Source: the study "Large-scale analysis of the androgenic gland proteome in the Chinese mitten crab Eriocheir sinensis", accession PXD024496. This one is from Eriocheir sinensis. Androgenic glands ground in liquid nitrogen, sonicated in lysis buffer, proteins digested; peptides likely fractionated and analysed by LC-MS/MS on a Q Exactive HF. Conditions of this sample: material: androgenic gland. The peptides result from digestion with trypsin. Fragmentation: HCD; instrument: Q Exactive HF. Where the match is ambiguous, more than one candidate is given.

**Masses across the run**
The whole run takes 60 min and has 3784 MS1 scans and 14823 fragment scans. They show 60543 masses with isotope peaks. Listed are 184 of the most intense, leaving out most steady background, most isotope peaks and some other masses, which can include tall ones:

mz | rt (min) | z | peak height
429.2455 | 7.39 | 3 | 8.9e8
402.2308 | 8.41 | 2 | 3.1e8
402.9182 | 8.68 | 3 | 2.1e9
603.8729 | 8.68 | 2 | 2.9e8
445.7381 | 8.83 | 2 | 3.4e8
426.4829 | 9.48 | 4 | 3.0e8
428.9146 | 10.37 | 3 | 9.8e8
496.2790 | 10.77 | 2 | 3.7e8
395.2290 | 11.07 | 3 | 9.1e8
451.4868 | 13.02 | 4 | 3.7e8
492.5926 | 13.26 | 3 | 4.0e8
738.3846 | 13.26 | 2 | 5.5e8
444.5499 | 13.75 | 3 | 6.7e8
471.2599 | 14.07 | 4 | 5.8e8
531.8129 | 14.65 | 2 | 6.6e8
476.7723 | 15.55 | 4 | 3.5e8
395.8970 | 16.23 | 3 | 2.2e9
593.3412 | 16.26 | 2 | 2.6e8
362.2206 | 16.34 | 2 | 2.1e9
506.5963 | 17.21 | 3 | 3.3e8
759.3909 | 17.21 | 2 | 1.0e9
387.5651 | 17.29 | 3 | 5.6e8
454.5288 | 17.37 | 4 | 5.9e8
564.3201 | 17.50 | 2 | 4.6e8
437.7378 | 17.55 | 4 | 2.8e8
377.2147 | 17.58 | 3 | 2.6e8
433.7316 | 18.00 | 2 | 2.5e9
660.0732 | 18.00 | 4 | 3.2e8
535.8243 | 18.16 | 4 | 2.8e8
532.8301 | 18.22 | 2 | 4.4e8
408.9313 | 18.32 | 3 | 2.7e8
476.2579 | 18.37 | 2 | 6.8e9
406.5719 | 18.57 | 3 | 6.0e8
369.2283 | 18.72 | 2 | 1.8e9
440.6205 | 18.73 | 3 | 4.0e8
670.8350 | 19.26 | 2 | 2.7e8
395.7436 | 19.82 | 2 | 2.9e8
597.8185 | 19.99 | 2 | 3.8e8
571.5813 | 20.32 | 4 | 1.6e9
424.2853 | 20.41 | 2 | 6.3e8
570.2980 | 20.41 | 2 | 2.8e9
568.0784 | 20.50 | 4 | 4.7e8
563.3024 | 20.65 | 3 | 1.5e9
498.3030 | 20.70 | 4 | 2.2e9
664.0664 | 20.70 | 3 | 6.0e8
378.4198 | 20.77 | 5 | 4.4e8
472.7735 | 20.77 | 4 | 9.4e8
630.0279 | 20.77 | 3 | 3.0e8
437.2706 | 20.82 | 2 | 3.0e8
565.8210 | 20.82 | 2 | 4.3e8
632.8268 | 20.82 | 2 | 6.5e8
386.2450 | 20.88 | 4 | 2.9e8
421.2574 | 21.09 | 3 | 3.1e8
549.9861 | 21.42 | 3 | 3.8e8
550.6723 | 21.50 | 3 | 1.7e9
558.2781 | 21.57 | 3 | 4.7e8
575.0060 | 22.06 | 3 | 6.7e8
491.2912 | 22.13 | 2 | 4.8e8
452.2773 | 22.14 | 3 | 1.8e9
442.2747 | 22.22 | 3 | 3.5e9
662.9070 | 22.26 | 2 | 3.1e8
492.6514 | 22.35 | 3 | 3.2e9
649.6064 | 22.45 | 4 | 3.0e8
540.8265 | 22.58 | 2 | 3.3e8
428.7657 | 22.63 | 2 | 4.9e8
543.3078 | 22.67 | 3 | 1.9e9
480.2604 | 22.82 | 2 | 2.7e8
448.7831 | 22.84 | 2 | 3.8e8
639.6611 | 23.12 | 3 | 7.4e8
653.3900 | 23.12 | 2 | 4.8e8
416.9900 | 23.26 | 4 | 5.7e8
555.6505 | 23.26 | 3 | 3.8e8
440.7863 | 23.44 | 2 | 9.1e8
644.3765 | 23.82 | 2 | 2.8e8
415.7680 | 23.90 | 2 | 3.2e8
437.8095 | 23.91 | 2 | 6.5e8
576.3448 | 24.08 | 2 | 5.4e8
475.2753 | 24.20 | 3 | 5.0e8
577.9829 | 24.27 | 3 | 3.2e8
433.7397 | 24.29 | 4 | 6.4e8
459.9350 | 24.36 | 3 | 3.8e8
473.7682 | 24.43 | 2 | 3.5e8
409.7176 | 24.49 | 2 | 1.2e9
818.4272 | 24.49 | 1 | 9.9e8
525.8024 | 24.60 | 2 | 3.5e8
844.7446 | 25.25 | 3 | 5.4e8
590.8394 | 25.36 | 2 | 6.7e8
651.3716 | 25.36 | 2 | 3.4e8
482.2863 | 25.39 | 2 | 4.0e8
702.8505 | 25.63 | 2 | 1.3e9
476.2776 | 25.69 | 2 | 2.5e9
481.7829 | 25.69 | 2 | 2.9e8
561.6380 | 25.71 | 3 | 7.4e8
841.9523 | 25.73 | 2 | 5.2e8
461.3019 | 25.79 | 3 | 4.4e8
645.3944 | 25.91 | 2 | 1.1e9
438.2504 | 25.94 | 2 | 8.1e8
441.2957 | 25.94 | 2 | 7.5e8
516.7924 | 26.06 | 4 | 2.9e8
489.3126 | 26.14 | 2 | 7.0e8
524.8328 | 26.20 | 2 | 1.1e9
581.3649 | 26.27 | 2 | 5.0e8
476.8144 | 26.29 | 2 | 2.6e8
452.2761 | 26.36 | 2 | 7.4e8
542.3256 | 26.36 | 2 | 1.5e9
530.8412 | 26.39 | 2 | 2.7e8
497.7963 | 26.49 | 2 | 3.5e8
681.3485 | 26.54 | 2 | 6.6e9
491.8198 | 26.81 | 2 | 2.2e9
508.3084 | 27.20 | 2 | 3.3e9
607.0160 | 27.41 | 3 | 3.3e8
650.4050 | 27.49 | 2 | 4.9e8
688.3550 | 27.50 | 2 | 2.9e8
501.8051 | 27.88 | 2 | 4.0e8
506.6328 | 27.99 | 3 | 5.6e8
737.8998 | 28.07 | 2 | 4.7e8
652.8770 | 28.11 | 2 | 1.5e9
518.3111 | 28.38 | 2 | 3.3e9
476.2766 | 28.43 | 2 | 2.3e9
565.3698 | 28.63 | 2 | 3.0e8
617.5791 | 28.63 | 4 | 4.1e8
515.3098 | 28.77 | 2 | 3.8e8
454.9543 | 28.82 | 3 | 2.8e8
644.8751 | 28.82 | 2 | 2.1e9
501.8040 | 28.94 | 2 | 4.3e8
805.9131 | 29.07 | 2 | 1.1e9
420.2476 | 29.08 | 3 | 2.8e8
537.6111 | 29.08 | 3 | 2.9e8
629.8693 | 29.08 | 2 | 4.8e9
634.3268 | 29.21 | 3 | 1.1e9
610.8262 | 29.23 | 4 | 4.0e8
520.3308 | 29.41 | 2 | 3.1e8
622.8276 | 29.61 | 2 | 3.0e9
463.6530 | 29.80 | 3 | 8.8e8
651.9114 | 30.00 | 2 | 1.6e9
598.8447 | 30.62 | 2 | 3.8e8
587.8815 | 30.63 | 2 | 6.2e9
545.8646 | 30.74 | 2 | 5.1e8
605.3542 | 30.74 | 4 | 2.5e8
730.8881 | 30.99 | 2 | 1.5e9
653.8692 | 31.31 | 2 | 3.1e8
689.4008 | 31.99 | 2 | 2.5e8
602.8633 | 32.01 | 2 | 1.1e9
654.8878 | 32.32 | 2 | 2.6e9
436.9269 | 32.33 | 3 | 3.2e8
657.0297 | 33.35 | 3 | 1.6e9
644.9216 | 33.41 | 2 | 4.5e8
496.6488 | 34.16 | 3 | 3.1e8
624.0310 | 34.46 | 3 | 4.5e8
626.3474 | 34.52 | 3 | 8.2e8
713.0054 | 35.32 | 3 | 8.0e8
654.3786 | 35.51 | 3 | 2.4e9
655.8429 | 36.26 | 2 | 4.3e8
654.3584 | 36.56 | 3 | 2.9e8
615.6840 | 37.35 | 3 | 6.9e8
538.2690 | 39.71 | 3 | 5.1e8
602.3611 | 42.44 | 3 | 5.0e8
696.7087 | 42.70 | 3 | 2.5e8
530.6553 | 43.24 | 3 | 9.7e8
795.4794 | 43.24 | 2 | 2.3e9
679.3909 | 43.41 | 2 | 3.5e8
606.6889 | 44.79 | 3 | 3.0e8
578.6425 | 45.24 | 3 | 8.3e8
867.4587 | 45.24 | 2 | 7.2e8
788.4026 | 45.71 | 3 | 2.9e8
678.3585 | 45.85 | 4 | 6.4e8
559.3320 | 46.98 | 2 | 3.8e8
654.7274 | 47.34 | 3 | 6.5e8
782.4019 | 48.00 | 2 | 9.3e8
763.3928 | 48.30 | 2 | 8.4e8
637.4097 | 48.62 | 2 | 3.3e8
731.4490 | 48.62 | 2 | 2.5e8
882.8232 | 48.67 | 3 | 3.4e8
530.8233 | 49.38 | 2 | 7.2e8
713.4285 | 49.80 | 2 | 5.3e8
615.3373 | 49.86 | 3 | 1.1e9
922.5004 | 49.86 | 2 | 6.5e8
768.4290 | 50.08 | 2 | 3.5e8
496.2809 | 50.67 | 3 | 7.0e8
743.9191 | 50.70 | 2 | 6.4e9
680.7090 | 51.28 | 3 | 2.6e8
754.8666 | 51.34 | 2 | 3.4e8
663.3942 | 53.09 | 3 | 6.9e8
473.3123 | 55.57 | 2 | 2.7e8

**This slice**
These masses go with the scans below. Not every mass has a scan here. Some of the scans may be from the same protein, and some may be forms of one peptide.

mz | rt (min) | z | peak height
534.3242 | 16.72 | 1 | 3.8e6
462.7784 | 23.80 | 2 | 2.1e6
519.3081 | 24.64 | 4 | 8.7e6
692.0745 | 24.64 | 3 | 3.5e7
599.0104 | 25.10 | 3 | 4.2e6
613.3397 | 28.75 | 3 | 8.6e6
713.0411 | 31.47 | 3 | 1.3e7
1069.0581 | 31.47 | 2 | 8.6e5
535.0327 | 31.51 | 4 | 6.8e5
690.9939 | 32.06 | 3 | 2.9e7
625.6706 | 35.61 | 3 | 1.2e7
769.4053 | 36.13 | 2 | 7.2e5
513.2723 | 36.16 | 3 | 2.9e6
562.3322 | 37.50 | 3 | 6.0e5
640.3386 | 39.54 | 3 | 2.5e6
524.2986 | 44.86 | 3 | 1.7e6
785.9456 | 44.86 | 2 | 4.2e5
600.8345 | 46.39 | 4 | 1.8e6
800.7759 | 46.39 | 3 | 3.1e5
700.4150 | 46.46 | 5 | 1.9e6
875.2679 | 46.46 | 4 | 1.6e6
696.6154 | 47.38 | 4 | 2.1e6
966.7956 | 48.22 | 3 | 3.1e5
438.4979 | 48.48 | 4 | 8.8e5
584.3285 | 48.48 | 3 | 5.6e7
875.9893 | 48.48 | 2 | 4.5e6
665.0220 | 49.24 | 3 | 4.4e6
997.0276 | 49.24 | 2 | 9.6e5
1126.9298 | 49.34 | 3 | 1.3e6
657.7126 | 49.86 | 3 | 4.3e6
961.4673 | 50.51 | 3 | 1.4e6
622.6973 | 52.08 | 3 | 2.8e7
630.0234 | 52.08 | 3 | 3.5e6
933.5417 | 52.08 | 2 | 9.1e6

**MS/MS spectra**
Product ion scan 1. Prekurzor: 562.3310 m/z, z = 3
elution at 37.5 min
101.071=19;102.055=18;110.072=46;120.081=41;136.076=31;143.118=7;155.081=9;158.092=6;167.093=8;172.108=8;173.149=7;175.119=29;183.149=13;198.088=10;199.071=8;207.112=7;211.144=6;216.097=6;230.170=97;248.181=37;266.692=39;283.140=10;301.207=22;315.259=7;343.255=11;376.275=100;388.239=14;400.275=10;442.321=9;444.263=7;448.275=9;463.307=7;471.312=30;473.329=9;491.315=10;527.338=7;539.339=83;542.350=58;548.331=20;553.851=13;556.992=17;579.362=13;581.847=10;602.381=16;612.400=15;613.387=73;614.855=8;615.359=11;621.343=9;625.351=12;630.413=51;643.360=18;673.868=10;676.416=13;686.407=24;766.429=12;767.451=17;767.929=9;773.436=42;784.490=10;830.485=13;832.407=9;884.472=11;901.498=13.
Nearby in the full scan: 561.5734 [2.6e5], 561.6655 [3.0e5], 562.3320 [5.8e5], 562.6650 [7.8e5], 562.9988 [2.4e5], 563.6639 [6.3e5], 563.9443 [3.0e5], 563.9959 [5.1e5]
Shortlist:
* [TMT6plex]-SAPGTPLGPPPPIPR via the M+2 peak, more likely than not
Protein: Interleukin-16-like protein (A0A2U8U4D3, Eriocheir sinensis), if the peptide is right
Fragment ions: {"y1-NH3": 158.092, "y1": 175.119, "intact tag": 230.170, "b2": 388.239, "y5": 579.362, "b5-H2O": 625.351, "b5": 643.360, "y6": 676.416, "y8": 830.485}

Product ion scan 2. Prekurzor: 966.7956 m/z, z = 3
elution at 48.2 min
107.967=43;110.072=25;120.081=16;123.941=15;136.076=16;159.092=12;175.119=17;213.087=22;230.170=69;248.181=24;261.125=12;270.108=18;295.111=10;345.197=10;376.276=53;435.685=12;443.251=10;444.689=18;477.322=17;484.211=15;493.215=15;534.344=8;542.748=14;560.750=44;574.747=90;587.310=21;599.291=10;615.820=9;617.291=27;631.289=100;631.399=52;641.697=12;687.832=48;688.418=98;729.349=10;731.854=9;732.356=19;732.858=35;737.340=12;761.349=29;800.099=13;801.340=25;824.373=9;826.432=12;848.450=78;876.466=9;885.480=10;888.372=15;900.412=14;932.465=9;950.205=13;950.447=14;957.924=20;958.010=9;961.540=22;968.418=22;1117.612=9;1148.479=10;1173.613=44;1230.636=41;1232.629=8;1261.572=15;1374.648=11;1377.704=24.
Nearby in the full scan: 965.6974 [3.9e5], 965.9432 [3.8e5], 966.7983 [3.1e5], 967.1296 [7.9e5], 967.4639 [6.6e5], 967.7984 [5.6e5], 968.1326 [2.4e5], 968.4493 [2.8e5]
Shortlist:
* [TMT6plex]-DM[Oxidation]HGDSPYLLM[Oxidation]FGPDIC[Carbamidomethyl]GPGTK[TMT6plex], almost certain
Protein: Calreticulin (A0A193DUV8, Eriocheir sinensis)
Fragment ions: {"immonium H": 110.072, "immonium F": 120.081, "immonium Y": 136.076, "internal-PD": 213.087, "intact tag": 230.170, "internal-PY": 261.125, "internal-GPD": 270.108, "internal-M[Oxidation]F": 295.111, "b1": 345.197, "y1": 376.276, "b6-H2O^2": 435.685, "b6^2": 444.689, "y2": 477.322, "b7-H2O^2": 484.211, "b7^2": 493.215, "y3": 534.344, "b8^2": 574.747, "y9^2": 587.310, "y10^2": 615.820, "b9^2": 631.289, "y4": 631.399, "b10^2": 687.832, "y5": 688.418, "b5-CH4SO": 737.340, "b11^2": 761.349, "b5": 801.340, "b6-CH4SO": 824.373, "y6": 848.450, "b6": 888.372, "y7": 961.540, "b8": 1148.479, "y9": 1173.613, "y10": 1230.636, "b9": 1261.572, "b10": 1374.648, "y11": 1377.704}

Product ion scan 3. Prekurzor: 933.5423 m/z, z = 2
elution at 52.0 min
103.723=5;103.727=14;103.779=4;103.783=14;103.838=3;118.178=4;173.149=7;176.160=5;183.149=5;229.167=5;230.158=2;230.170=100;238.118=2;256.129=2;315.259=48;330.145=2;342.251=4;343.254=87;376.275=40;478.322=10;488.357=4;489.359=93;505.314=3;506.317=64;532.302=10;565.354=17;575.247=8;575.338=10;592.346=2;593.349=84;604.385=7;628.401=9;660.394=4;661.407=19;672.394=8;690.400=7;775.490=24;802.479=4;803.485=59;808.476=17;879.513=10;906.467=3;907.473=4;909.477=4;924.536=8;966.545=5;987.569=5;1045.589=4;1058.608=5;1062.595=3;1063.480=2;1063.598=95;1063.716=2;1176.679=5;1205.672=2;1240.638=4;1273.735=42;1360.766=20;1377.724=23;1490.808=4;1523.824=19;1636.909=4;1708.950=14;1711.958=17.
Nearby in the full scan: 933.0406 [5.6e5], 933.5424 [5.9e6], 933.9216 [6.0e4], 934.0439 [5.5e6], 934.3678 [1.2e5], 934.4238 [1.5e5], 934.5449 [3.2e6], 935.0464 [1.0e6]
Shortlist:
* [TMT6plex]-IYSPIPSAFGDLK[TMT6plex], almost certain
Protein: Hemocyanin subunit 1 (A0A8K1X2Y2, Eriocheir sinensis)
Fragment ions: {"intact tag": 230.170, "internal-PSA-H2O": 238.118, "internal-PSA": 256.129, "a1": 315.259, "b1": 343.254, "y1": 376.275, "a2": 478.322, "y2": 489.359, "b2": 506.317, "y8^2": 532.302, "a3": 565.354, "internal-PSAFGD": 575.247, "b3-H2O": 575.338, "b3": 593.349, "y3": 604.385, "y4": 661.407, "b4-H2O": 672.394, "b4": 690.400, "a5": 775.490, "b5": 803.485, "y5": 808.476, "y6": 879.513, "p-H2O^2": 924.536, "y7": 966.545, "b7": 987.569, "y8-H2O": 1045.589, "b8": 1058.608, "y8": 1063.598, "y9": 1176.679, "b9": 1205.672, "y10": 1273.735, "y11": 1360.766, "b11": 1377.724, "b12": 1490.808, "y12": 1523.824}

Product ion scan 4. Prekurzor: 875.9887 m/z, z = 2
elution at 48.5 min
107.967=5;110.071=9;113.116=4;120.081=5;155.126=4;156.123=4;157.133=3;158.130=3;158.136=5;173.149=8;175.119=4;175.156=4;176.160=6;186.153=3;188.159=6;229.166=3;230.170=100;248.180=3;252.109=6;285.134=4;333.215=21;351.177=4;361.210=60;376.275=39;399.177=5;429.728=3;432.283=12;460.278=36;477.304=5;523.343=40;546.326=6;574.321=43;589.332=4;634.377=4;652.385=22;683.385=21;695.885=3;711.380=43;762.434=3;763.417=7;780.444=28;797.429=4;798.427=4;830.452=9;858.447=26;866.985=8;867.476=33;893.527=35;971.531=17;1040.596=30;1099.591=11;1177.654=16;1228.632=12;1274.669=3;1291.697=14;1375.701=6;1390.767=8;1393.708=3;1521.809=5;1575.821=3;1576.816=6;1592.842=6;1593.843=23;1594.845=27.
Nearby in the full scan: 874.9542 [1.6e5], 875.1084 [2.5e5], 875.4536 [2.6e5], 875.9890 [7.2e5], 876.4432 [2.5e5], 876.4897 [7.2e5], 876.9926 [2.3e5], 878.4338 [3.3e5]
Shortlist:
* [TMT6plex]-MVNHFLQEFK[TMT6plex], almost certain
Protein: Heat shock 70 kDa protein cognate 4 (HSP70, B5AMI7, Eriocheir sinensis)
Fragment ions: {"immonium H": 110.071, "immonium F": 120.081, "intact tag": 230.170, "internal-NH": 252.109, "internal-HF": 285.134, "a1": 333.215, "internal-VNH": 351.177, "b1": 361.210, "y1": 376.275, "internal-NHF": 399.177, "b5^2": 429.728, "a2": 432.283, "b2": 460.278, "y2": 523.343, "a3": 546.326, "b3": 574.321, "y7^2": 589.332, "y3-H2O": 634.377, "y3": 652.385, "a4": 683.385, "y9^2": 695.885, "b4": 711.380, "y4-H2O": 762.434, "y4-NH3": 763.417, "y4": 780.444, "a5": 830.452, "b5": 858.447, "p-H2O^2": 866.985, "p-NH3^2": 867.476, "y5": 893.527, "b6": 971.531, "y6": 1040.596, "b7": 1099.591, "y7": 1177.654, "b8": 1228.632, "y8-NH3": 1274.669, "y8": 1291.697, "b9": 1375.701, "y9": 1390.767}

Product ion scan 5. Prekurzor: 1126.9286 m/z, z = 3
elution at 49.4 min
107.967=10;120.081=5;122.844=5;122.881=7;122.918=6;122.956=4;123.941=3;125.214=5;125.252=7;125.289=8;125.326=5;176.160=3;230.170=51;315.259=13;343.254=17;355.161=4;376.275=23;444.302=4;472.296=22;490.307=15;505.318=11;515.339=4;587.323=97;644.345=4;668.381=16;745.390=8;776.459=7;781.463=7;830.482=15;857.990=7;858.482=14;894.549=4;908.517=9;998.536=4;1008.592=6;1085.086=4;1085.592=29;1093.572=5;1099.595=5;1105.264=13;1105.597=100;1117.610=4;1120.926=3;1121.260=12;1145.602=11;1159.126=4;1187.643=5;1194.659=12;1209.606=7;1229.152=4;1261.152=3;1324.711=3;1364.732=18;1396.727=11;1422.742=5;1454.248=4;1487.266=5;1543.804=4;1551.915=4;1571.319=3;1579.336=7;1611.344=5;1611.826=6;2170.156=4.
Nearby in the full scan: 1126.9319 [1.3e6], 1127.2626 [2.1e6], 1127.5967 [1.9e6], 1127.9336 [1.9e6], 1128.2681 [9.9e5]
Shortlist:
* [TMT6plex]-IEN[Deamidated]GTIM[Oxidation]GFPGAETYK[TMT6plex]GENLLYEK[TMT6plex], almost certain
Protein: glutamate dehydrogenase [NAD(P)(+)] (G3M5H4, Eriocheir sinensis)
Fragment ions: {"immonium F": 120.081, "intact tag": 230.170, "a1": 315.259, "b1": 343.254, "internal-PGAE": 355.161, "y1": 376.275, "a2": 444.302, "b2": 472.296, "y2": 505.318, "b3": 587.323, "b4": 644.345, "y3": 668.381, "b5": 745.390, "y9^2": 776.459, "y4": 781.463, "a6": 830.482, "y10^2": 857.990, "b6": 858.482, "y5": 894.549, "y11^2": 908.517, "b8-CH4SO": 998.536, "y6": 1008.592, "y15^2": 1085.592, "p-CH4SO^3": 1105.597, "p-H2O^3": 1120.926, "p-NH3^3": 1121.260, "b9-CH4SO": 1145.602, "y16^2": 1159.126, "y17^2": 1187.643, "y8": 1194.659, "b9": 1209.606, "y18-CH4SO^2": 1229.152, "y18^2": 1261.152, "y21-CH4SO^2": 1364.732, "y21^2": 1396.727, "y22^2": 1454.248, "y9": 1551.915}

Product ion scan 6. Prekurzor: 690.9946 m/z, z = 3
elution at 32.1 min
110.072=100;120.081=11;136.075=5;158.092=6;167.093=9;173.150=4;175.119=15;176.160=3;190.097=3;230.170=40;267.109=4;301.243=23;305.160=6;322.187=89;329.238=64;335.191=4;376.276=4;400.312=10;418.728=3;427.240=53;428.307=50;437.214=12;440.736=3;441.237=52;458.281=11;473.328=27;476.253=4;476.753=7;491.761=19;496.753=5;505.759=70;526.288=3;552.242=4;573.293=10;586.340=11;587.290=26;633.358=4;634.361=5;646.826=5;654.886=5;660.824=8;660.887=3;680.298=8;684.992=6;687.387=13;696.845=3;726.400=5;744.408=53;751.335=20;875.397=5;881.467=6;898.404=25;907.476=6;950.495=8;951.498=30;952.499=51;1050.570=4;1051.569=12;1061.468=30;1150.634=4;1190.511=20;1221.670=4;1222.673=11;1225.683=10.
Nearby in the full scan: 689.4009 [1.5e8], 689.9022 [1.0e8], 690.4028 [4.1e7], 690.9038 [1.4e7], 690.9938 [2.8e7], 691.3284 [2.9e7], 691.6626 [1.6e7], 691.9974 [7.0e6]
Shortlist:
* [TMT6plex]-VEQTGHEYFAQDDFR, almost certain
Protein: protein-glutamine gamma-glutamyltransferase (A0A0P0II04, Eriocheir sinensis)
Fragment ions: {"immonium H": 110.072, "immonium F": 120.081, "immonium Y": 136.075, "y1-NH3": 158.092, "y1": 175.119, "intact tag": 230.170, "internal-HE": 267.109, "a1": 301.243, "y2-NH3": 305.160, "y2": 322.187, "b1": 329.238, "y3": 437.214, "b6^2": 441.237, "b2": 458.281, "b7-H2O^2": 496.753, "b7^2": 505.759, "y4": 552.242, "b3": 586.340, "b8^2": 587.290, "b9^2": 660.824, "y5": 680.298, "p-H2O^3": 684.992, "b4": 687.387, "b5-H2O": 726.400, "b5": 744.408, "y6": 751.335, "b13^2": 875.397, "b6": 881.467, "y7": 898.404, "y8": 1061.468, "y9": 1190.511}

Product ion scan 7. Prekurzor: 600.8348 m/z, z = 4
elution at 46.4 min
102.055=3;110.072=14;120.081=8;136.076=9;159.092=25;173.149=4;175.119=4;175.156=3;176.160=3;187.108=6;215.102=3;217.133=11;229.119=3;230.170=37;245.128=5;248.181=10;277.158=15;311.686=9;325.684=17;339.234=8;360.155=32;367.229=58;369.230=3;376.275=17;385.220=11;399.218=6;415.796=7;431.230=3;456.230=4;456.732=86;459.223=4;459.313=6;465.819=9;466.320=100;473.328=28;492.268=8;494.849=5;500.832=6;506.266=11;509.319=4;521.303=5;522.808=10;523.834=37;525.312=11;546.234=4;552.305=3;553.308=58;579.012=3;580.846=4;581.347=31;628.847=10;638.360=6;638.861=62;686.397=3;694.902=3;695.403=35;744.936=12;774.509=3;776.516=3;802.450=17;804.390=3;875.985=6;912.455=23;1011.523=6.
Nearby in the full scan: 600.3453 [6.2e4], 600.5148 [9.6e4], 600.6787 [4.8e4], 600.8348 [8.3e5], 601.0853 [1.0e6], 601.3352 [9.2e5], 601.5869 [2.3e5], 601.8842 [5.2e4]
Shortlist:
* [TMT6plex]-HWPFDVIDDN[Deamidated]TK[TMT6plex]PK[TMT6plex], almost certain
Protein: Heat shock 70 kDa protein cognate 4 (HSP70, B5AMI7, Eriocheir sinensis)
Fragment ions: {"immonium H": 110.072, "immonium F": 120.081, "immonium W": 159.092, "internal-DV-CO": 187.108, "internal-DV": 215.102, "internal-PF-CO": 217.133, "internal-ID": 229.119, "intact tag": 230.170, "internal-PF": 245.128, "b2^2": 277.158, "b3^2": 325.684, "a1": 339.234, "internal-PFD": 360.155, "b1": 367.229, "y1": 376.275, "b4^2": 399.218, "y3^2": 415.796, "b5^2": 456.732, "internal-PFDV": 459.223, "internal-TK[TMT6plex]": 459.313, "y4^2": 466.320, "y2": 473.328, "b6^2": 506.266, "y5^2": 523.834, "a2": 525.312, "internal-WPFD": 546.234, "b2": 553.308, "y6^2": 581.347, "y7^2": 638.861, "y8-H2O^2": 686.397, "y8^2": 695.403, "y9^2": 744.936, "y10^2": 802.450, "y11^2": 875.985, "b5": 912.455, "b6": 1011.523}

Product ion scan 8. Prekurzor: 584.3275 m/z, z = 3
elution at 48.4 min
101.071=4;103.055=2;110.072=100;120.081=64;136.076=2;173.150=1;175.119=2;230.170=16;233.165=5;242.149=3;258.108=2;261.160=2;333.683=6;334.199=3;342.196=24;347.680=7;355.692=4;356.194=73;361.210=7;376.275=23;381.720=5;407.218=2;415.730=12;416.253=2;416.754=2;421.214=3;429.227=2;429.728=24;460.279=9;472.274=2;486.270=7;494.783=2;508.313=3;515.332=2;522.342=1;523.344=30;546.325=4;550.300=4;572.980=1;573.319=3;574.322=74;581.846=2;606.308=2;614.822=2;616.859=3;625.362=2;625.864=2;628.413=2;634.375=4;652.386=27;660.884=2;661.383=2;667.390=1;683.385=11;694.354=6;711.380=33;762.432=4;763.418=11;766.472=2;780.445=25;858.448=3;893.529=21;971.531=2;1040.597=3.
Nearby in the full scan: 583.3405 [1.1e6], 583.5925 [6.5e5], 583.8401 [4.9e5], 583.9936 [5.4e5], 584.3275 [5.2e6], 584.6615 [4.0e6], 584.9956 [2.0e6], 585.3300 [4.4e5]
Same neutral mass as scan 4, at another charge and at about the same time. The peaks in common include scan 4's b5^2, b6, y1, y2, y3, y4, y5 and y6.
Shortlist:
* [TMT6plex]-MVNHFLQEFK[TMT6plex], almost certain
Protein: Heat shock 70 kDa protein cognate 4 (HSP70, B5AMI7, Eriocheir sinensis)
Fragment ions: {"immonium Q": 101.071, "immonium H": 110.072, "immonium F": 120.081, "intact tag": 230.170, "internal-FL-CO": 233.165, "internal-LQ": 242.149, "internal-QE": 258.108, "internal-FL": 261.160, "b4-NH3^2": 347.680, "b4^2": 356.194, "b1": 361.210, "y1": 376.275, "y4-H2O^2": 381.720, "b5-NH3^2": 421.214, "b5^2": 429.728, "b2": 460.279, "b6^2": 486.270, "y2": 523.344, "a3": 546.325, "b7^2": 550.300, "b3": 574.322, "b8-NH3^2": 606.308, "b8^2": 614.822, "y3-H2O": 634.375, "y3": 652.386, "a4": 683.385, "b4-NH3": 694.354, "b4": 711.380, "y4-H2O": 762.432, "y4-NH3": 763.418, "y4": 780.445, "b5": 858.448, "y5": 893.529, "b6": 971.531, "y6": 1040.597}

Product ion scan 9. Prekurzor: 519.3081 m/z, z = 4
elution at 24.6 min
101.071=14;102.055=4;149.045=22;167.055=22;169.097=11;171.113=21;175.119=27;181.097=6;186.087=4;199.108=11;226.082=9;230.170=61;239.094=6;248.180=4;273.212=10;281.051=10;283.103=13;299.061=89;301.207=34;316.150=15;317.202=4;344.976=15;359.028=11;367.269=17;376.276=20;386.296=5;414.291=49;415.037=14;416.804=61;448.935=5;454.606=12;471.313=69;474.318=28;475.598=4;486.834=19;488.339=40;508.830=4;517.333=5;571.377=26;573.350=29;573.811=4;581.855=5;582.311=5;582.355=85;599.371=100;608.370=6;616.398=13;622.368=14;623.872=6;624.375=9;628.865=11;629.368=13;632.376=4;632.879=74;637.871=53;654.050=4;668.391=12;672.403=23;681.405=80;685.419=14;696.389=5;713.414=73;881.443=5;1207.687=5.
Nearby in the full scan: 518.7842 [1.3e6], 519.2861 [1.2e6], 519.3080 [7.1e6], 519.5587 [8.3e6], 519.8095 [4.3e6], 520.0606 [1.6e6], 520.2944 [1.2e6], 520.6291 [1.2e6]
Shortlist:
* [TMT6plex]-ALGQNPTESDVK[TMT6plex]K[TMT6plex], almost certain
Protein: Myosin essential light chain (I6LKT3, Eriocheir sinensis)
Fragment ions: {"immonium Q": 101.071, "immonium E": 102.055, "internal-LG": 171.113, "internal-PT-H2O": 181.097, "internal-GQ": 186.087, "internal-PT": 199.108, "intact tag": 230.170, "a1": 273.212, "b1": 301.207, "y2^2": 367.269, "y1": 376.276, "a2": 386.296, "b2": 414.291, "y3^2": 416.804, "y8^3": 454.606, "b3": 471.313, "y4^2": 474.318, "y5-H2O^2": 508.830, "a4": 571.377, "y6-H2O^2": 573.350, "y6^2": 582.355, "b4": 599.371, "y7-H2O^2": 623.872, "y7^2": 632.879, "y8-H2O^2": 672.403, "y8^2": 681.405, "a5": 685.419, "b5-NH3": 696.389, "b5": 713.414}

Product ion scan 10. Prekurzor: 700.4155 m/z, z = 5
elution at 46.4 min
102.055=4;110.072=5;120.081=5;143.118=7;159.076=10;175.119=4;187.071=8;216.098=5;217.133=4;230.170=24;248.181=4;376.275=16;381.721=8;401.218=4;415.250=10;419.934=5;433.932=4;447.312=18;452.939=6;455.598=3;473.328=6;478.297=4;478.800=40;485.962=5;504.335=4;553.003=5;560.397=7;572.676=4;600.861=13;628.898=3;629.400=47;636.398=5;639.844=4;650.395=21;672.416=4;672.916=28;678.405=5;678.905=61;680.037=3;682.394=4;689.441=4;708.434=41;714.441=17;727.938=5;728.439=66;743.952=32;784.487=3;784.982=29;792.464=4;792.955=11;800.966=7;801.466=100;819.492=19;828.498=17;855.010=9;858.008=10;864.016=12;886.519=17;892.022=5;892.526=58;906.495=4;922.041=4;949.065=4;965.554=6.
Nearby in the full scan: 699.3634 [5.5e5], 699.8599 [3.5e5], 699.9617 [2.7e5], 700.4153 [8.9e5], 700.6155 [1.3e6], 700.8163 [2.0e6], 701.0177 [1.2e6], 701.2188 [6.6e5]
Shortlist:
* [TMT6plex]-GQPSK[TMT6plex]PFVGVLSAGIN[Deamidated]AASPNK[TMT6plex]ELAK[TMT6plex], almost certain
Protein: Maltose/maltodextrin-binding periplasmic protein (malE, P0AEX9, Escherichia coli)
Fragment ions: {"immonium E": 102.055, "immonium F": 120.081, "internal-SA": 159.076, "internal-N[Deamidated]A": 187.071, "internal-SAG": 216.098, "intact tag": 230.170, "y1": 376.275, "internal-PFVG": 401.218, "b2": 415.250, "y7^3": 419.934, "y2": 447.312, "b5^2": 478.800, "y3": 560.397, "b7^2": 600.861, "y7^2": 629.400, "b8^2": 650.395, "y4-NH3": 672.416, "y8^2": 672.916, "b9^2": 678.905, "y4": 689.441, "y9^2": 708.434, "b10^2": 728.439, "y10^2": 743.952, "b11^2": 784.982, "y11-H2O^2": 792.464, "y11-NH3^2": 792.955, "y11^2": 801.466, "b12-H2O^2": 819.492, "b12^2": 828.498, "b13-H2O^2": 855.010, "y12^2": 858.008, "b13^2": 864.016, "y13^2": 886.519, "b14^2": 892.526, "y14^2": 922.041, "b15^2": 949.065, "y15^2": 965.554}

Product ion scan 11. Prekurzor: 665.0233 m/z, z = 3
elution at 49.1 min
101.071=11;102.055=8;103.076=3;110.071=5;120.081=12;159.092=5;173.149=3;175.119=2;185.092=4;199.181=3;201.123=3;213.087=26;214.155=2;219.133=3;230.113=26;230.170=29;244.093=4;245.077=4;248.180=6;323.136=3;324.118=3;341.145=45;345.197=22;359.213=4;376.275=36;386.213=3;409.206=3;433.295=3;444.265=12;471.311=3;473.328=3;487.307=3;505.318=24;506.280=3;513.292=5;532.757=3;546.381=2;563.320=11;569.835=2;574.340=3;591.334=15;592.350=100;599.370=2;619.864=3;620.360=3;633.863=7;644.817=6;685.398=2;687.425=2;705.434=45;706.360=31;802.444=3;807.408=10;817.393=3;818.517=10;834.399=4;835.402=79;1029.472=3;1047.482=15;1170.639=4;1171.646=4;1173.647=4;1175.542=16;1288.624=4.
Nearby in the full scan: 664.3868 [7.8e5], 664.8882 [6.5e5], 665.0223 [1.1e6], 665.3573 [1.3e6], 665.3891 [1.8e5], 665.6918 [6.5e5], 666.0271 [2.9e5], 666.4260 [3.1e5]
Shortlist:
* [TMT6plex]-N[Deamidated]VFDEPDQLISEK[TMT6plex], almost certain
Protein: Triosephosphate isomerase (E2IQA7, Eriocheir sinensis)
Fragment ions: {"immonium Q": 101.071, "immonium E": 102.055, "immonium F": 120.081, "internal-PD-CO": 185.092, "internal-IS": 201.123, "internal-PD": 213.087, "intact tag": 230.170, "internal-DQ": 244.093, "internal-DE": 245.077, "internal-PDQ": 341.145, "b1": 345.197, "y1": 376.275, "b2": 444.265, "y2-H2O": 487.307, "y2": 505.318, "y3-H2O": 574.340, "b3": 591.334, "y3": 592.350, "y4-H2O": 687.425, "y4": 705.434, "b4": 706.360, "a5": 807.408, "b5-H2O": 817.393, "y5": 818.517, "b5": 835.402, "b7-H2O": 1029.472, "b7": 1047.482, "b8": 1175.542, "b9": 1288.624}

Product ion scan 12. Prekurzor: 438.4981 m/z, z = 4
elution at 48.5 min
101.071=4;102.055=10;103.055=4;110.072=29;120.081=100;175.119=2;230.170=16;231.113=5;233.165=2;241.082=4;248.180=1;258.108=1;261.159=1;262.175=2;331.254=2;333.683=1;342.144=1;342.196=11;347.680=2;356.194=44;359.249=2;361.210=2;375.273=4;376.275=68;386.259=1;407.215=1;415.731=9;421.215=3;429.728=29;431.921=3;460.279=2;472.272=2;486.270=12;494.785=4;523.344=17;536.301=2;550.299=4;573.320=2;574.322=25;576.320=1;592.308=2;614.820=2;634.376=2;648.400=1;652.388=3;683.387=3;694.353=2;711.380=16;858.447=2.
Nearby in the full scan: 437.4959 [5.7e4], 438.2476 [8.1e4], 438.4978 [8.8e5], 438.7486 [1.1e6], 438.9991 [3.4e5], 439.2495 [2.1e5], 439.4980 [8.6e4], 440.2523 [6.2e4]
The same neutral mass as scan 4, in a different charge state and at about the same time. Shared peaks include scan 4's b2, b3, b4, b5, b5^2, y1, y2 and y3.
Shortlist:
* [TMT6plex]-MVNHFLQEFK[TMT6plex], almost certain
Protein: Heat shock 70 kDa protein cognate 4 (HSP70, B5AMI7, Eriocheir sinensis)
Fragment ions: {"immonium Q": 101.071, "immonium E": 102.055, "immonium H": 110.072, "immonium F": 120.081, "intact tag": 230.170, "internal-FL-CO": 233.165, "internal-QE": 258.108, "internal-FL": 261.159, "y2^2": 262.175, "b4-NH3^2": 347.680, "b4^2": 356.194, "y1-NH3": 359.249, "b1": 361.210, "y1": 376.275, "b5-NH3^2": 421.215, "b5^2": 429.728, "b2": 460.279, "b6^2": 486.270, "y2": 523.344, "b7^2": 550.299, "b3": 574.322, "b8^2": 614.820, "y3-H2O": 634.376, "y3": 652.388, "a4": 683.387, "b4-NH3": 694.353, "b4": 711.380, "b5": 858.447}

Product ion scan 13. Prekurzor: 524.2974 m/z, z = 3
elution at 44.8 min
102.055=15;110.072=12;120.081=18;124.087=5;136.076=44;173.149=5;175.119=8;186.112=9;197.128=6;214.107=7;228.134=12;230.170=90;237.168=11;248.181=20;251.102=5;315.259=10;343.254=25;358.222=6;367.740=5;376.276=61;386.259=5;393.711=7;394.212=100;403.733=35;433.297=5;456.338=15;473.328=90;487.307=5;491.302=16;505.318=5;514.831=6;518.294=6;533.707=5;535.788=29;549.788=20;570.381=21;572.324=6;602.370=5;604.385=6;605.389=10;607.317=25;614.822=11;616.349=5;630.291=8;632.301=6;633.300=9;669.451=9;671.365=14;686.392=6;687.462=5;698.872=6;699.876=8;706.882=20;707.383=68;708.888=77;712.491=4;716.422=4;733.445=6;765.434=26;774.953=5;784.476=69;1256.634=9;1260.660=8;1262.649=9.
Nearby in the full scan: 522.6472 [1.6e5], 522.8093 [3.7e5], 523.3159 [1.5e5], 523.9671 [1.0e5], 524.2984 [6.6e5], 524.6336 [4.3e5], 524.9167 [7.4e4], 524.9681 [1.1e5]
Shortlist:
* [TMT6plex]-LLNVDYEPK[TMT6plex], carrying a sodium ion in place of a proton (+21.982 Da) at an undetermined site, highly likely
Protein: Glutathione S-transferase 5 (A0A976XIS0, Eriocheir sinensis)
Fragment ions: {"immonium E": 102.055, "immonium Y": 136.076, "intact tag": 230.170, "y2^2": 237.168, "a1": 315.259, "b1": 343.254, "y1": 376.276, "b2": 456.338, "y2": 473.328, "p-H2O^3": 518.294, "b3": 570.381, "y3": 602.370, "y8^2": 614.822, "b4": 669.451, "y4": 765.434}

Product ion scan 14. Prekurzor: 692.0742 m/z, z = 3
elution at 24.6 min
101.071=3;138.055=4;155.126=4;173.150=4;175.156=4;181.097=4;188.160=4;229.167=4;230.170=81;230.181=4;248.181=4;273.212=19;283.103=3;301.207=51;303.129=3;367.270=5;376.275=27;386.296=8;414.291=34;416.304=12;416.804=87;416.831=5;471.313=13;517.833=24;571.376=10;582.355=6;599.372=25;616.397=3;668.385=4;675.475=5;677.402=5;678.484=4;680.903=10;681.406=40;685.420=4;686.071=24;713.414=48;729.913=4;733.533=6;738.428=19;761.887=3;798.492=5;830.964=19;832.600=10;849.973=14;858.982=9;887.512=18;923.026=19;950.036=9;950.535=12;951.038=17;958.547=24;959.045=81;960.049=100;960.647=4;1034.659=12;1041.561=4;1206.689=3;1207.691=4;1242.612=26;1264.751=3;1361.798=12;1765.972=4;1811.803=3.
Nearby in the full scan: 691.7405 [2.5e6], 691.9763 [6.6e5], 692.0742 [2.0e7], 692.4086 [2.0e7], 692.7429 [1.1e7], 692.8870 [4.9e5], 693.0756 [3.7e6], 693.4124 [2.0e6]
The same neutral mass as scan 9, at another charge and at about the same time. Recurring here: scan 9's b3, b4, b5, y1, y2^2, y3^2, y6^2 and y8^2.
Shortlist:
* [TMT6plex]-ALGQNPTESDVK[TMT6plex]K[TMT6plex], almost certain
Protein: Myosin essential light chain (I6LKT3, Eriocheir sinensis)
Fragment ions: {"immonium Q": 101.071, "intact tag": 230.170, "a1": 273.212, "b1": 301.207, "y2^2": 367.270, "y1": 376.275, "a2": 386.296, "b2": 414.291, "y3^2": 416.804, "b3": 471.313, "y5^2": 517.833, "a4": 571.376, "y6^2": 582.355, "b4": 599.372, "y8^2": 681.406, "a5": 685.420, "p-H2O^3": 686.071, "b5": 713.414, "y9-NH3^2": 729.913, "y2": 733.533, "y9^2": 738.428, "y11^2": 830.964, "y3": 832.600, "b12^2": 849.973, "y12^2": 887.512, "y5": 1034.659, "b10": 1242.612, "y7": 1264.751, "y8": 1361.798}

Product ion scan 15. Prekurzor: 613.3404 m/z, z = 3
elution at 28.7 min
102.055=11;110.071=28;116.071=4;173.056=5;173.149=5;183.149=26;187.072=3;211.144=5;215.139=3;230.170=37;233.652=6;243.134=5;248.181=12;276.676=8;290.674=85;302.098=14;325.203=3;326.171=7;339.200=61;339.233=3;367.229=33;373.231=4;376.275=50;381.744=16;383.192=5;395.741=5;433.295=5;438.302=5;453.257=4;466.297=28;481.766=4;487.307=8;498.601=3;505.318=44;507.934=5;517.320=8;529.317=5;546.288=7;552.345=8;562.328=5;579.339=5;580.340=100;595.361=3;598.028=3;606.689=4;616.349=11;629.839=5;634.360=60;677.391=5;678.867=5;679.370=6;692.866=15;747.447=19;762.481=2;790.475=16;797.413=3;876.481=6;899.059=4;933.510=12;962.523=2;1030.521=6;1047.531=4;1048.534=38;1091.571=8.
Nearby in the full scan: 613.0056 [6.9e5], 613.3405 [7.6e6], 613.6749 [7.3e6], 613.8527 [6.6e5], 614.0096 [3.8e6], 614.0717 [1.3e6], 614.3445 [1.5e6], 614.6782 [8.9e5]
Shortlist:
* [TMT6plex]-HVNPLN[Deamidated]GEIEEK[TMT6plex], almost certain
Protein: Calnexin (A0A193DUV6, Eriocheir sinensis)
Fragment ions: {"immonium E": 102.055, "immonium H": 110.071, "internal-N[Deamidated]G": 173.056, "internal-PL-CO": 183.149, "internal-GE": 187.072, "internal-PL": 211.144, "internal-EI-CO": 215.139, "intact tag": 230.170, "b2^2": 233.652, "internal-EI": 243.134, "b3^2": 290.674, "internal-N[Deamidated]GE": 302.098, "internal-PLN[Deamidated]": 326.171, "b4^2": 339.200, "a1": 339.233, "b1": 367.229, "y1": 376.275, "internal-PLN[Deamidated]G": 383.192, "b5^2": 395.741, "a2": 438.302, "b6^2": 453.257, "b2": 466.297, "b7^2": 481.766, "y2-H2O": 487.307, "y2": 505.318, "b8^2": 546.288, "a3": 552.345, "b3-H2O": 562.328, "b3": 580.340, "y3-H2O": 616.349, "y9^2": 629.839, "y3": 634.360, "b4": 677.391, "y4": 747.447, "a5": 762.481, "b5": 790.475, "y5": 876.481, "y6": 933.510, "b7": 962.523, "y7-H2O": 1030.521, "y7": 1048.534, "b8": 1091.571}

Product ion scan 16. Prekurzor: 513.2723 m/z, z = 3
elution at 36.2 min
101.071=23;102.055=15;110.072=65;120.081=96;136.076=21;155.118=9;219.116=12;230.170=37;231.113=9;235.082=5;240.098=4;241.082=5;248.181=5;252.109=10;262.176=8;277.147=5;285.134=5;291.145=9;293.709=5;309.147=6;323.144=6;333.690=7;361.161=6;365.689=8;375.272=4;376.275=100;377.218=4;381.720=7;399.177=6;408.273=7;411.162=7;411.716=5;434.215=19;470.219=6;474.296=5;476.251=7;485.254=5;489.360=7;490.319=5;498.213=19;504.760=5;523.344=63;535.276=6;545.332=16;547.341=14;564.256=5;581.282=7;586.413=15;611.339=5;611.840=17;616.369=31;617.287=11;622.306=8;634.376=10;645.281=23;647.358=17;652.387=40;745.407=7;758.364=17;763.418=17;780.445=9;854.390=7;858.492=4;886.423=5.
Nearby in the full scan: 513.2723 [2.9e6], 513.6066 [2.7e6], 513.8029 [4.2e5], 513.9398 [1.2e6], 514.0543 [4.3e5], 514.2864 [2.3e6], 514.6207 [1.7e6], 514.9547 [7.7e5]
Compared with scan 8, the neutral mass is about 213.17 Da lighter. The peaks in common include scan 8's y1, y2, y3 and y4. Shifted by that mass, divided by the ion's charge: scan 8's b4 to 498.213, b5 to 645.281, b5^2 to 323.144, b6 to 758.364.
Shortlist:
* M[Oxidation]VNHFLQEFK[TMT6plex], highly likely
Protein: Heat shock 70 kDa protein cognate 4 (HSP70, B5AMI7, Eriocheir sinensis)
Fragment ions: {"immonium Q": 101.071, "immonium E": 102.055, "immonium H": 110.072, "immonium F": 120.081, "a2": 219.116, "intact tag": 230.170, "internal-NH": 252.109, "y2^2": 262.176, "internal-HF": 285.134, "b5^2": 323.144, "y1": 376.275, "y4-H2O^2": 381.720, "internal-NHF": 399.177, "b4-CH4SO": 434.215, "a4": 470.219, "b4": 498.213, "y2": 523.344, "b5-CH4SO": 581.282, "a5": 617.287, "y3-H2O": 634.376, "b5": 645.281, "y3": 652.387, "b6": 758.364, "y4-NH3": 763.418, "y4": 780.445, "b7": 886.423}

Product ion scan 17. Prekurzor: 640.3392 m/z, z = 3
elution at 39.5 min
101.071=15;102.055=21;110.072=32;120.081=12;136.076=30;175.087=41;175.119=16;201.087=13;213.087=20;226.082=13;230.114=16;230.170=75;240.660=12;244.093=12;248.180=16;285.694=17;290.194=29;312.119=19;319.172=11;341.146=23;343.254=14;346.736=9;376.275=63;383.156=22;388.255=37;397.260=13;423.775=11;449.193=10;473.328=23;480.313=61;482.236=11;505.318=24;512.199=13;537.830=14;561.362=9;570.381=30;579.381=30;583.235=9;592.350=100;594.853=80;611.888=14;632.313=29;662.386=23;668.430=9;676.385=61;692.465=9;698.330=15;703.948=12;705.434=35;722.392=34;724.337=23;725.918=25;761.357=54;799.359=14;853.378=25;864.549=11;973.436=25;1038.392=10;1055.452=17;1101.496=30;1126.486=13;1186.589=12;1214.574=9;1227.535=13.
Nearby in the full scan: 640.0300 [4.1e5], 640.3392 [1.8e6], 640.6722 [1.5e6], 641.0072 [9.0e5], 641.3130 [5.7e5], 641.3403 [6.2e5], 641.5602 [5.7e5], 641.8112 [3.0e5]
Relative to scan 11, this peptide measures about 74.05 Da lighter. The peaks in common include scan 11's y1, y2, y3 and y4. Moved by the same mass: that scan's b4 to 632.313 (b5 here), b5 to 761.357 (b6 here), b7 to 973.436 (b8 here), b8 to 1101.496 (b9 here), b9 to 1214.574 (b10 here).
Shortlist:
* RNVFDEPDQLISEK[TMT6plex], almost certain
Protein: Triosephosphate isomerase (E2IQA7, Eriocheir sinensis)
Fragment ions: {"immonium Q": 101.071, "immonium E": 102.055, "immonium F": 120.081, "intact tag": 230.170, "internal-PDQ": 341.146, "y1": 376.275, "y2": 505.318, "y3": 592.350, "b5": 632.313, "y4": 705.434, "b6": 761.357, "b8": 973.436, "b9": 1101.496, "a10": 1186.589, "b10": 1214.574}

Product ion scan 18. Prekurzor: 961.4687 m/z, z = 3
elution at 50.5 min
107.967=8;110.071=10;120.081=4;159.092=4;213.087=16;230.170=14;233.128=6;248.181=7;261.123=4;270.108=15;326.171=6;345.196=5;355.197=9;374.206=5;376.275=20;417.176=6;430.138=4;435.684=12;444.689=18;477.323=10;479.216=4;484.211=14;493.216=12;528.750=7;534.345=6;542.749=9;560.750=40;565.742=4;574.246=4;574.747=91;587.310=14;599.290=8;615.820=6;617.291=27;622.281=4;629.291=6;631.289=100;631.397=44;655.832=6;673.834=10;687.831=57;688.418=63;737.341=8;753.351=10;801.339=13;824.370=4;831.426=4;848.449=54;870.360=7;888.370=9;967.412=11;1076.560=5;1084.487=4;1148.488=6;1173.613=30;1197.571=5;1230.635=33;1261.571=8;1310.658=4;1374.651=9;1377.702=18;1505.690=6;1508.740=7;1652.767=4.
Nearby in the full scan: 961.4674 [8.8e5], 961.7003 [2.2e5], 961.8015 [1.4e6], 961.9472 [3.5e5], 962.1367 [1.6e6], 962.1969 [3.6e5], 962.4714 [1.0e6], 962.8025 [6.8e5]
Against scan 2, this peptide measures about 15.98 Da lighter. Recurring here: that scan's y4, y5, y6, y9, y9^2, y10, y10^2 and y11. Shifted by that mass, divided by the ion's charge: that scan's b11^2 to 753.351.
Shortlist:
* [TMT6plex]-DM[Oxidation]HGDSPYLLMFGPDIC[Carbamidomethyl]GPGTK[TMT6plex], almost certain
Protein: Calreticulin (A0A193DUV8, Eriocheir sinensis)
Fragment ions: {"immonium H": 110.071, "immonium F": 120.081, "internal-PD": 213.087, "intact tag": 230.170, "internal-PY-CO": 233.128, "internal-PY": 261.123, "internal-GPD": 270.108, "internal-PDI": 326.171, "b1": 345.196, "internal-PYL": 374.206, "y1": 376.275, "internal-FGPD": 417.176, "b6-H2O^2": 435.684, "b6^2": 444.689, "y2": 477.323, "b7-H2O^2": 484.211, "b7^2": 493.216, "y3": 534.345, "b8-H2O^2": 565.742, "b8^2": 574.747, "y9^2": 587.310, "y10^2": 615.820, "b9-H2O^2": 622.281, "b3": 629.291, "b9^2": 631.289, "y4": 631.397, "b10^2": 687.831, "y5": 688.418, "b5-CH4SO": 737.341, "b11^2": 753.351, "b5": 801.339, "b6-CH4SO": 824.370, "y6-NH3": 831.426, "y6": 848.449, "b6-H2O": 870.360, "b6": 888.370, "b7-H2O": 967.412, "y8": 1076.560, "b8-CH4SO": 1084.487, "b8": 1148.488, "y9": 1173.613, "b9-CH4SO": 1197.571, "y10": 1230.635, "b9": 1261.571, "b10-CH4SO": 1310.658, "b10": 1374.651, "y11": 1377.702, "b11": 1505.690, "y12": 1508.740, "b12": 1652.767}

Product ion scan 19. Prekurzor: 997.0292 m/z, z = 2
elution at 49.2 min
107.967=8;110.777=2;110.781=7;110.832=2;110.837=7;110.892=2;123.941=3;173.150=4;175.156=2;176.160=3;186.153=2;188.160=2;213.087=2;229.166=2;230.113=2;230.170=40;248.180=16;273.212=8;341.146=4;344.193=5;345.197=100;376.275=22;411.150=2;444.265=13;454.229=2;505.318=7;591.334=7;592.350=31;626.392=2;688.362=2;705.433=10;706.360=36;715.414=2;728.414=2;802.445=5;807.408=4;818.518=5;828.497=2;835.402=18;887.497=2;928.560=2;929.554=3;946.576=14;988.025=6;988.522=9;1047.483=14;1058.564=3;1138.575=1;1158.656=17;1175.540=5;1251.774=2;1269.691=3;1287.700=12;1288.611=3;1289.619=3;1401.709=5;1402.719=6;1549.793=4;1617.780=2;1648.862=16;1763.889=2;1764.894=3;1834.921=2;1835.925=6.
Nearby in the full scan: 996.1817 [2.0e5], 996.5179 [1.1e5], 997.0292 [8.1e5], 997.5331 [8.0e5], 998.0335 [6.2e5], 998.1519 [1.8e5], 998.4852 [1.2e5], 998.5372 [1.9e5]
Same neutral mass as scan 11, in a different charge state and at about the same time. The peaks in common include that scan's b5, b7, b8, y1, y2, y3, y4 and y5.
Shortlist:
* [TMT6plex]-N[Deamidated]VFDEPDQLISEK[TMT6plex], almost certain
Protein: Triosephosphate isomerase (E2IQA7, Eriocheir sinensis)
Fragment ions: {"internal-PD": 213.087, "intact tag": 230.170, "internal-PDQ": 341.146, "b1": 345.197, "y1": 376.275, "b2": 444.265, "internal-PDQL": 454.229, "y2": 505.318, "b3": 591.334, "y3": 592.350, "y4": 705.433, "b4": 706.360, "a5": 807.408, "y5": 818.518, "b5": 835.402, "y6-H2O": 928.560, "y6-NH3": 929.554, "y6": 946.576, "p-H2O^2": 988.025, "p-NH3^2": 988.522, "b7": 1047.483, "y8": 1158.656, "b8": 1175.540, "y9-H2O": 1269.691, "y9": 1287.700, "b10": 1401.709, "y10": 1402.719, "y11": 1549.793, "b12": 1617.780, "y12": 1648.862}

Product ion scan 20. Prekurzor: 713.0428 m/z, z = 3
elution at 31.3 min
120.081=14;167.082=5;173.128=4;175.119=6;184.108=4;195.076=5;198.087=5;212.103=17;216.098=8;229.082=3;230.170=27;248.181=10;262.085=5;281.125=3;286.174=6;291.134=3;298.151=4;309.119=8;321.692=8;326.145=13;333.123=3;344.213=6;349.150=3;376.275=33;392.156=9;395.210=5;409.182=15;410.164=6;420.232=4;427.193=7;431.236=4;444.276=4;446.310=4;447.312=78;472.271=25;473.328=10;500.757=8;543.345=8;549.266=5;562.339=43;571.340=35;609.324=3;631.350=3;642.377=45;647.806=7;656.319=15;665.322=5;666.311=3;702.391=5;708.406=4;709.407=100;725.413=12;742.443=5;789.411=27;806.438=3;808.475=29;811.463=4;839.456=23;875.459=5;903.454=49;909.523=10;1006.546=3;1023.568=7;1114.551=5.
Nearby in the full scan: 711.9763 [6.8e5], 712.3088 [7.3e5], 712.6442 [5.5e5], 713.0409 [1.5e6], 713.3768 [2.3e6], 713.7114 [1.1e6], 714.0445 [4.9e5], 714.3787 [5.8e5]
Shortlist:
* [TMT6plex]-NQVAM[Oxidation]NPNNTVFDAK[TMT6plex], almost certain
Protein: Heat shock 70 kDa protein cognate 4 (HSP70, B5AMI7, Eriocheir sinensis)
Fragment ions: {"immonium F": 120.081, "internal-NP-CO": 184.108, "internal-NT-H2O": 198.087, "internal-NP": 212.103, "internal-NT": 216.098, "intact tag": 230.170, "internal-M[Oxidation]N": 262.085, "internal-NPN": 326.145, "internal-AM[Oxidation]N": 333.123, "b1": 344.213, "y1": 376.275, "internal-PNNT": 427.193, "a2": 444.276, "y2": 447.312, "b2": 472.271, "a3": 543.345, "y3": 562.339, "b3": 571.340, "y9-NH3^2": 609.324, "b4": 642.377, "y4": 709.407, "b5-CH4SO": 725.413, "b5": 789.411, "y5": 808.475, "b6-CH4SO": 839.456, "a6": 875.459, "b6": 903.454, "y6": 909.523, "y7-NH3": 1006.546, "y7": 1023.568, "b8": 1114.551}

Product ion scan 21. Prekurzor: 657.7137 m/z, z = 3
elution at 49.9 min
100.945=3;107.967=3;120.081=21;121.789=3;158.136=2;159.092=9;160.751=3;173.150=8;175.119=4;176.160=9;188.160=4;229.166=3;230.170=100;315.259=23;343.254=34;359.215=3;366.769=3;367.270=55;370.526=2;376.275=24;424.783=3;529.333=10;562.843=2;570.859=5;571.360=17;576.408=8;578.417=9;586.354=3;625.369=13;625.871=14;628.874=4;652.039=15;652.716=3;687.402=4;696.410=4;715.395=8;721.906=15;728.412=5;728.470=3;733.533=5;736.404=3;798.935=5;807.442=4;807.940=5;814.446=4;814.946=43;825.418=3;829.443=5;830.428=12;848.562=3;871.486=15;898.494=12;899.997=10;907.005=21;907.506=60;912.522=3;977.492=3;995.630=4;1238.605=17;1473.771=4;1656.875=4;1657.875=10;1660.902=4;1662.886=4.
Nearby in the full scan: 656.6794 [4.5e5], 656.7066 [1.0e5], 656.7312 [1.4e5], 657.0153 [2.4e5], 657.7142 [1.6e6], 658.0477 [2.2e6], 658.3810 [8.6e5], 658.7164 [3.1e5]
Shortlist:
* [TMT6plex]-LWGENFFN[Deamidated]K[TMT6plex]K[TMT6plex], almost certain
Protein: Elongation factor 2 (EF2, I0CF14, Eriocheir sinensis)
Fragment ions: {"immonium F": 120.081, "immonium W": 159.092, "intact tag": 230.170, "a1": 315.259, "b1": 343.254, "y2^2": 367.270, "y1": 376.275, "y3^2": 424.783, "b2": 529.333, "b3": 586.354, "y6^2": 628.874, "p-NH3^3": 652.039, "a4": 687.402, "b4": 715.395, "y8^2": 721.906, "y2": 733.533, "y9^2": 814.946, "b5": 829.443, "y3": 848.562, "y4": 995.630, "b8": 1238.605}

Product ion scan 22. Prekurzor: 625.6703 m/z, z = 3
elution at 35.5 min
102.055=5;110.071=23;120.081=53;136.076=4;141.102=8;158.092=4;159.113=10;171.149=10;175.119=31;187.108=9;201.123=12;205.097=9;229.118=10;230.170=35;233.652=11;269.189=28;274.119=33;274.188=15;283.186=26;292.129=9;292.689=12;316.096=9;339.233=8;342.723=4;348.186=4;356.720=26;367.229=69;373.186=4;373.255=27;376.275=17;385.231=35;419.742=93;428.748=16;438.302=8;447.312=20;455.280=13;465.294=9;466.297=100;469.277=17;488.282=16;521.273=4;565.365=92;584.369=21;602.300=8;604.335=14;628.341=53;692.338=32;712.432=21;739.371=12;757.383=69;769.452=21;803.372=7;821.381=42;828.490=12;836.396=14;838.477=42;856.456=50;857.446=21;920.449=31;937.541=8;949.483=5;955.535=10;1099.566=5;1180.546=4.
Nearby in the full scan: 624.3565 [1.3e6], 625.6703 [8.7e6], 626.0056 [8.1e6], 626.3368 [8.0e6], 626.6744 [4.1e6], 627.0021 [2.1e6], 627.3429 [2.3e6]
Shortlist:
* [TMT6plex]-HVVFGSVVEGM[Oxidation]DVVR, almost certain
Protein: Peptidyl-prolyl cis-trans isomerase (F5ANJ0, Eriocheir sinensis)
Fragment ions: {"immonium E": 102.055, "immonium H": 110.071, "immonium F": 120.081, "y1-NH3": 158.092, "internal-SV-CO": 159.113, "y1": 175.119, "internal-SV": 187.108, "internal-VE-CO": 201.123, "internal-FG": 205.097, "internal-VE": 229.118, "intact tag": 230.170, "b2^2": 233.652, "internal-FGS-H2O": 274.119, "y2": 274.188, "b3^2": 283.186, "internal-FGS": 292.129, "a1": 339.233, "b4^2": 356.720, "b1": 367.229, "y3": 373.255, "b5^2": 385.231, "b6-H2O^2": 419.742, "b6^2": 428.748, "a2": 438.302, "b2": 466.297, "b7-H2O^2": 469.277, "y4": 488.282, "b3": 565.365, "p-CH4SO^3": 604.335, "y6-CH4SO": 628.341, "y6": 692.338, "b4": 712.432, "y7-CH4SO": 757.383, "b5": 769.452, "y7-H2O": 803.372, "y7": 821.381, "b6-H2O": 838.477, "y8-CH4SO": 856.456, "y8": 920.449, "b7-H2O": 937.541, "y11-CH4SO": 1099.566}

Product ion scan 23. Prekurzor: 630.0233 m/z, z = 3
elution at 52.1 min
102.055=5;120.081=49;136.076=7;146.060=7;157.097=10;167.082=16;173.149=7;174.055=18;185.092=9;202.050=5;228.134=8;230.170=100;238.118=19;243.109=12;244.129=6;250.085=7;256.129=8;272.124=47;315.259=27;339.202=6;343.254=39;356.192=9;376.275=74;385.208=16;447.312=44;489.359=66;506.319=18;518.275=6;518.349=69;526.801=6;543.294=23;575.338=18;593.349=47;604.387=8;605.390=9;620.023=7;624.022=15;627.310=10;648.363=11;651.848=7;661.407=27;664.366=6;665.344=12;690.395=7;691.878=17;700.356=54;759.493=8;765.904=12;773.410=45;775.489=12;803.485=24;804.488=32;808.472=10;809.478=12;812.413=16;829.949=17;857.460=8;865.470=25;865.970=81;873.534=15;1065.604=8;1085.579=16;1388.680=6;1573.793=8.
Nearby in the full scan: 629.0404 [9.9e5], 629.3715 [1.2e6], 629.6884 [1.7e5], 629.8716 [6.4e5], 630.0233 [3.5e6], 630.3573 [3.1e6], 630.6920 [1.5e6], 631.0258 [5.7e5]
Shortlist: not identified

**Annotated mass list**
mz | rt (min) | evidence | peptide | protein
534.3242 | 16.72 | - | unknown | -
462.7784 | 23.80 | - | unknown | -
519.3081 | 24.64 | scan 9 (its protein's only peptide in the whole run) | [TMT6plex]-ALGQNPTESDVK[TMT6plex]K[TMT6plex] | Myosin essential light chain (I6LKT3) (rests on one peptide)
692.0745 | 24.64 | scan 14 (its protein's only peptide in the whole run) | [TMT6plex]-ALGQNPTESDVK[TMT6plex]K[TMT6plex] | Myosin essential light chain (I6LKT3) (rests on one peptide)
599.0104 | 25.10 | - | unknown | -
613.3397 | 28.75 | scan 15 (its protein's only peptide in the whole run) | [TMT6plex]-HVNPLN[Deamidated]GEIEEK[TMT6plex] | Calnexin (A0A193DUV6) (rests on one peptide)
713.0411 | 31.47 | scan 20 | [TMT6plex]-NQVAM[Oxidation]NPNNTVFDAK[TMT6plex] | HSP70
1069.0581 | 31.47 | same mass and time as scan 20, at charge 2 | [TMT6plex]-NQVAM[Oxidation]NPNNTVFDAK[TMT6plex] | HSP70
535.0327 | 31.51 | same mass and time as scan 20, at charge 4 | [TMT6plex]-NQVAM[Oxidation]NPNNTVFDAK[TMT6plex] | HSP70
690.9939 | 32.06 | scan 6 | [TMT6plex]-VEQTGHEYFAQDDFR | protein-glutamine gamma-glutamyltransferase (A0A0P0II04)
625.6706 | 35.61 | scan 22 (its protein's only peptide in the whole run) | [TMT6plex]-HVVFGSVVEGM[Oxidation]DVVR | Peptidyl-prolyl cis-trans isomerase (F5ANJ0) (rests on one peptide)
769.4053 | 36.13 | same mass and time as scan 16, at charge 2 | M[Oxidation]VNHFLQEFK[TMT6plex] | HSP70
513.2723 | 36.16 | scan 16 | M[Oxidation]VNHFLQEFK[TMT6plex] | HSP70
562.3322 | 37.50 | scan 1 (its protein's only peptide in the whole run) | [TMT6plex]-SAPGTPLGPPPPIPR via the M+2 peak (uncertain) | Interleukin-16-like protein (A0A2U8U4D3), if the peptide is right (rests on one peptide)
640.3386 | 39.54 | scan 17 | RNVFDEPDQLISEK[TMT6plex] | Triosephosphate isomerase (E2IQA7)
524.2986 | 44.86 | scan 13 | [TMT6plex]-LLNVDYEPK[TMT6plex] plus a sodium ion in place of a proton (+21.982 Da), site not determined | Glutathione S-transferase 5 (A0A976XIS0)
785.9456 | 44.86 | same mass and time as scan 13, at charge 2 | [TMT6plex]-LLNVDYEPK[TMT6plex] and a sodium ion in place of a proton (+21.982 Da), position not fixed by the fragments | Glutathione S-transferase 5 (A0A976XIS0)
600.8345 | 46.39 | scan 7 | [TMT6plex]-HWPFDVIDDN[Deamidated]TK[TMT6plex]PK[TMT6plex] | HSP70
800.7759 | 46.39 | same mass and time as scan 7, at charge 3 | [TMT6plex]-HWPFDVIDDN[Deamidated]TK[TMT6plex]PK[TMT6plex] | HSP70
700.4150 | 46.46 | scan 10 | [TMT6plex]-GQPSK[TMT6plex]PFVGVLSAGIN[Deamidated]AASPNK[TMT6plex]ELAK[TMT6plex] | malE
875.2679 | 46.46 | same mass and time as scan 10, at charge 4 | [TMT6plex]-GQPSK[TMT6plex]PFVGVLSAGIN[Deamidated]AASPNK[TMT6plex]ELAK[TMT6plex] | malE
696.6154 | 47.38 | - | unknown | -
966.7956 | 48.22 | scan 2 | [TMT6plex]-DM[Oxidation]HGDSPYLLM[Oxidation]FGPDIC[Carbamidomethyl]GPGTK[TMT6plex] | Calreticulin (A0A193DUV8)
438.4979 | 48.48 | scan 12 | [TMT6plex]-MVNHFLQEFK[TMT6plex] | HSP70
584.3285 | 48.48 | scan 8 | [TMT6plex]-MVNHFLQEFK[TMT6plex] | HSP70
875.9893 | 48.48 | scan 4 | [TMT6plex]-MVNHFLQEFK[TMT6plex] | HSP70
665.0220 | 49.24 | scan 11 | [TMT6plex]-N[Deamidated]VFDEPDQLISEK[TMT6plex] | Triosephosphate isomerase (E2IQA7)
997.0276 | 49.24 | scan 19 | [TMT6plex]-N[Deamidated]VFDEPDQLISEK[TMT6plex] | Triosephosphate isomerase (E2IQA7)
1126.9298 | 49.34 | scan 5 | [TMT6plex]-IEN[Deamidated]GTIM[Oxidation]GFPGAETYK[TMT6plex]GENLLYEK[TMT6plex] | glutamate dehydrogenase [NAD(P)(+)] (G3M5H4)
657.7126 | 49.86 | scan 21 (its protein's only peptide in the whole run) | [TMT6plex]-LWGENFFN[Deamidated]K[TMT6plex]K[TMT6plex] | EF2 (rests on one peptide)
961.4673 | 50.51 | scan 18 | [TMT6plex]-DM[Oxidation]HGDSPYLLMFGPDIC[Carbamidomethyl]GPGTK[TMT6plex] | Calreticulin (A0A193DUV8)
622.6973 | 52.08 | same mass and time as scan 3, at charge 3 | [TMT6plex]-IYSPIPSAFGDLK[TMT6plex] | Hemocyanin subunit 1 (A0A8K1X2Y2)
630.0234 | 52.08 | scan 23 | unknown | -
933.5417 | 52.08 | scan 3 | [TMT6plex]-IYSPIPSAFGDLK[TMT6plex] | Hemocyanin subunit 1 (A0A8K1X2Y2)

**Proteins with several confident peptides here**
- Scans 4, 7, 8, 12, 16 and 20: 3 peptides of Heat shock 70 kDa protein cognate 4 (HSP70, B5AMI7, Eriocheir sinensis). These scans cover residues 57-71, 89-102 and 237-246 of its 650 residues.
- Scans 11, 17 and 19: 2 peptides of Triosephosphate isomerase (E2IQA7, Eriocheir sinensis). These scans cover residues 99-112 of its 248 residues.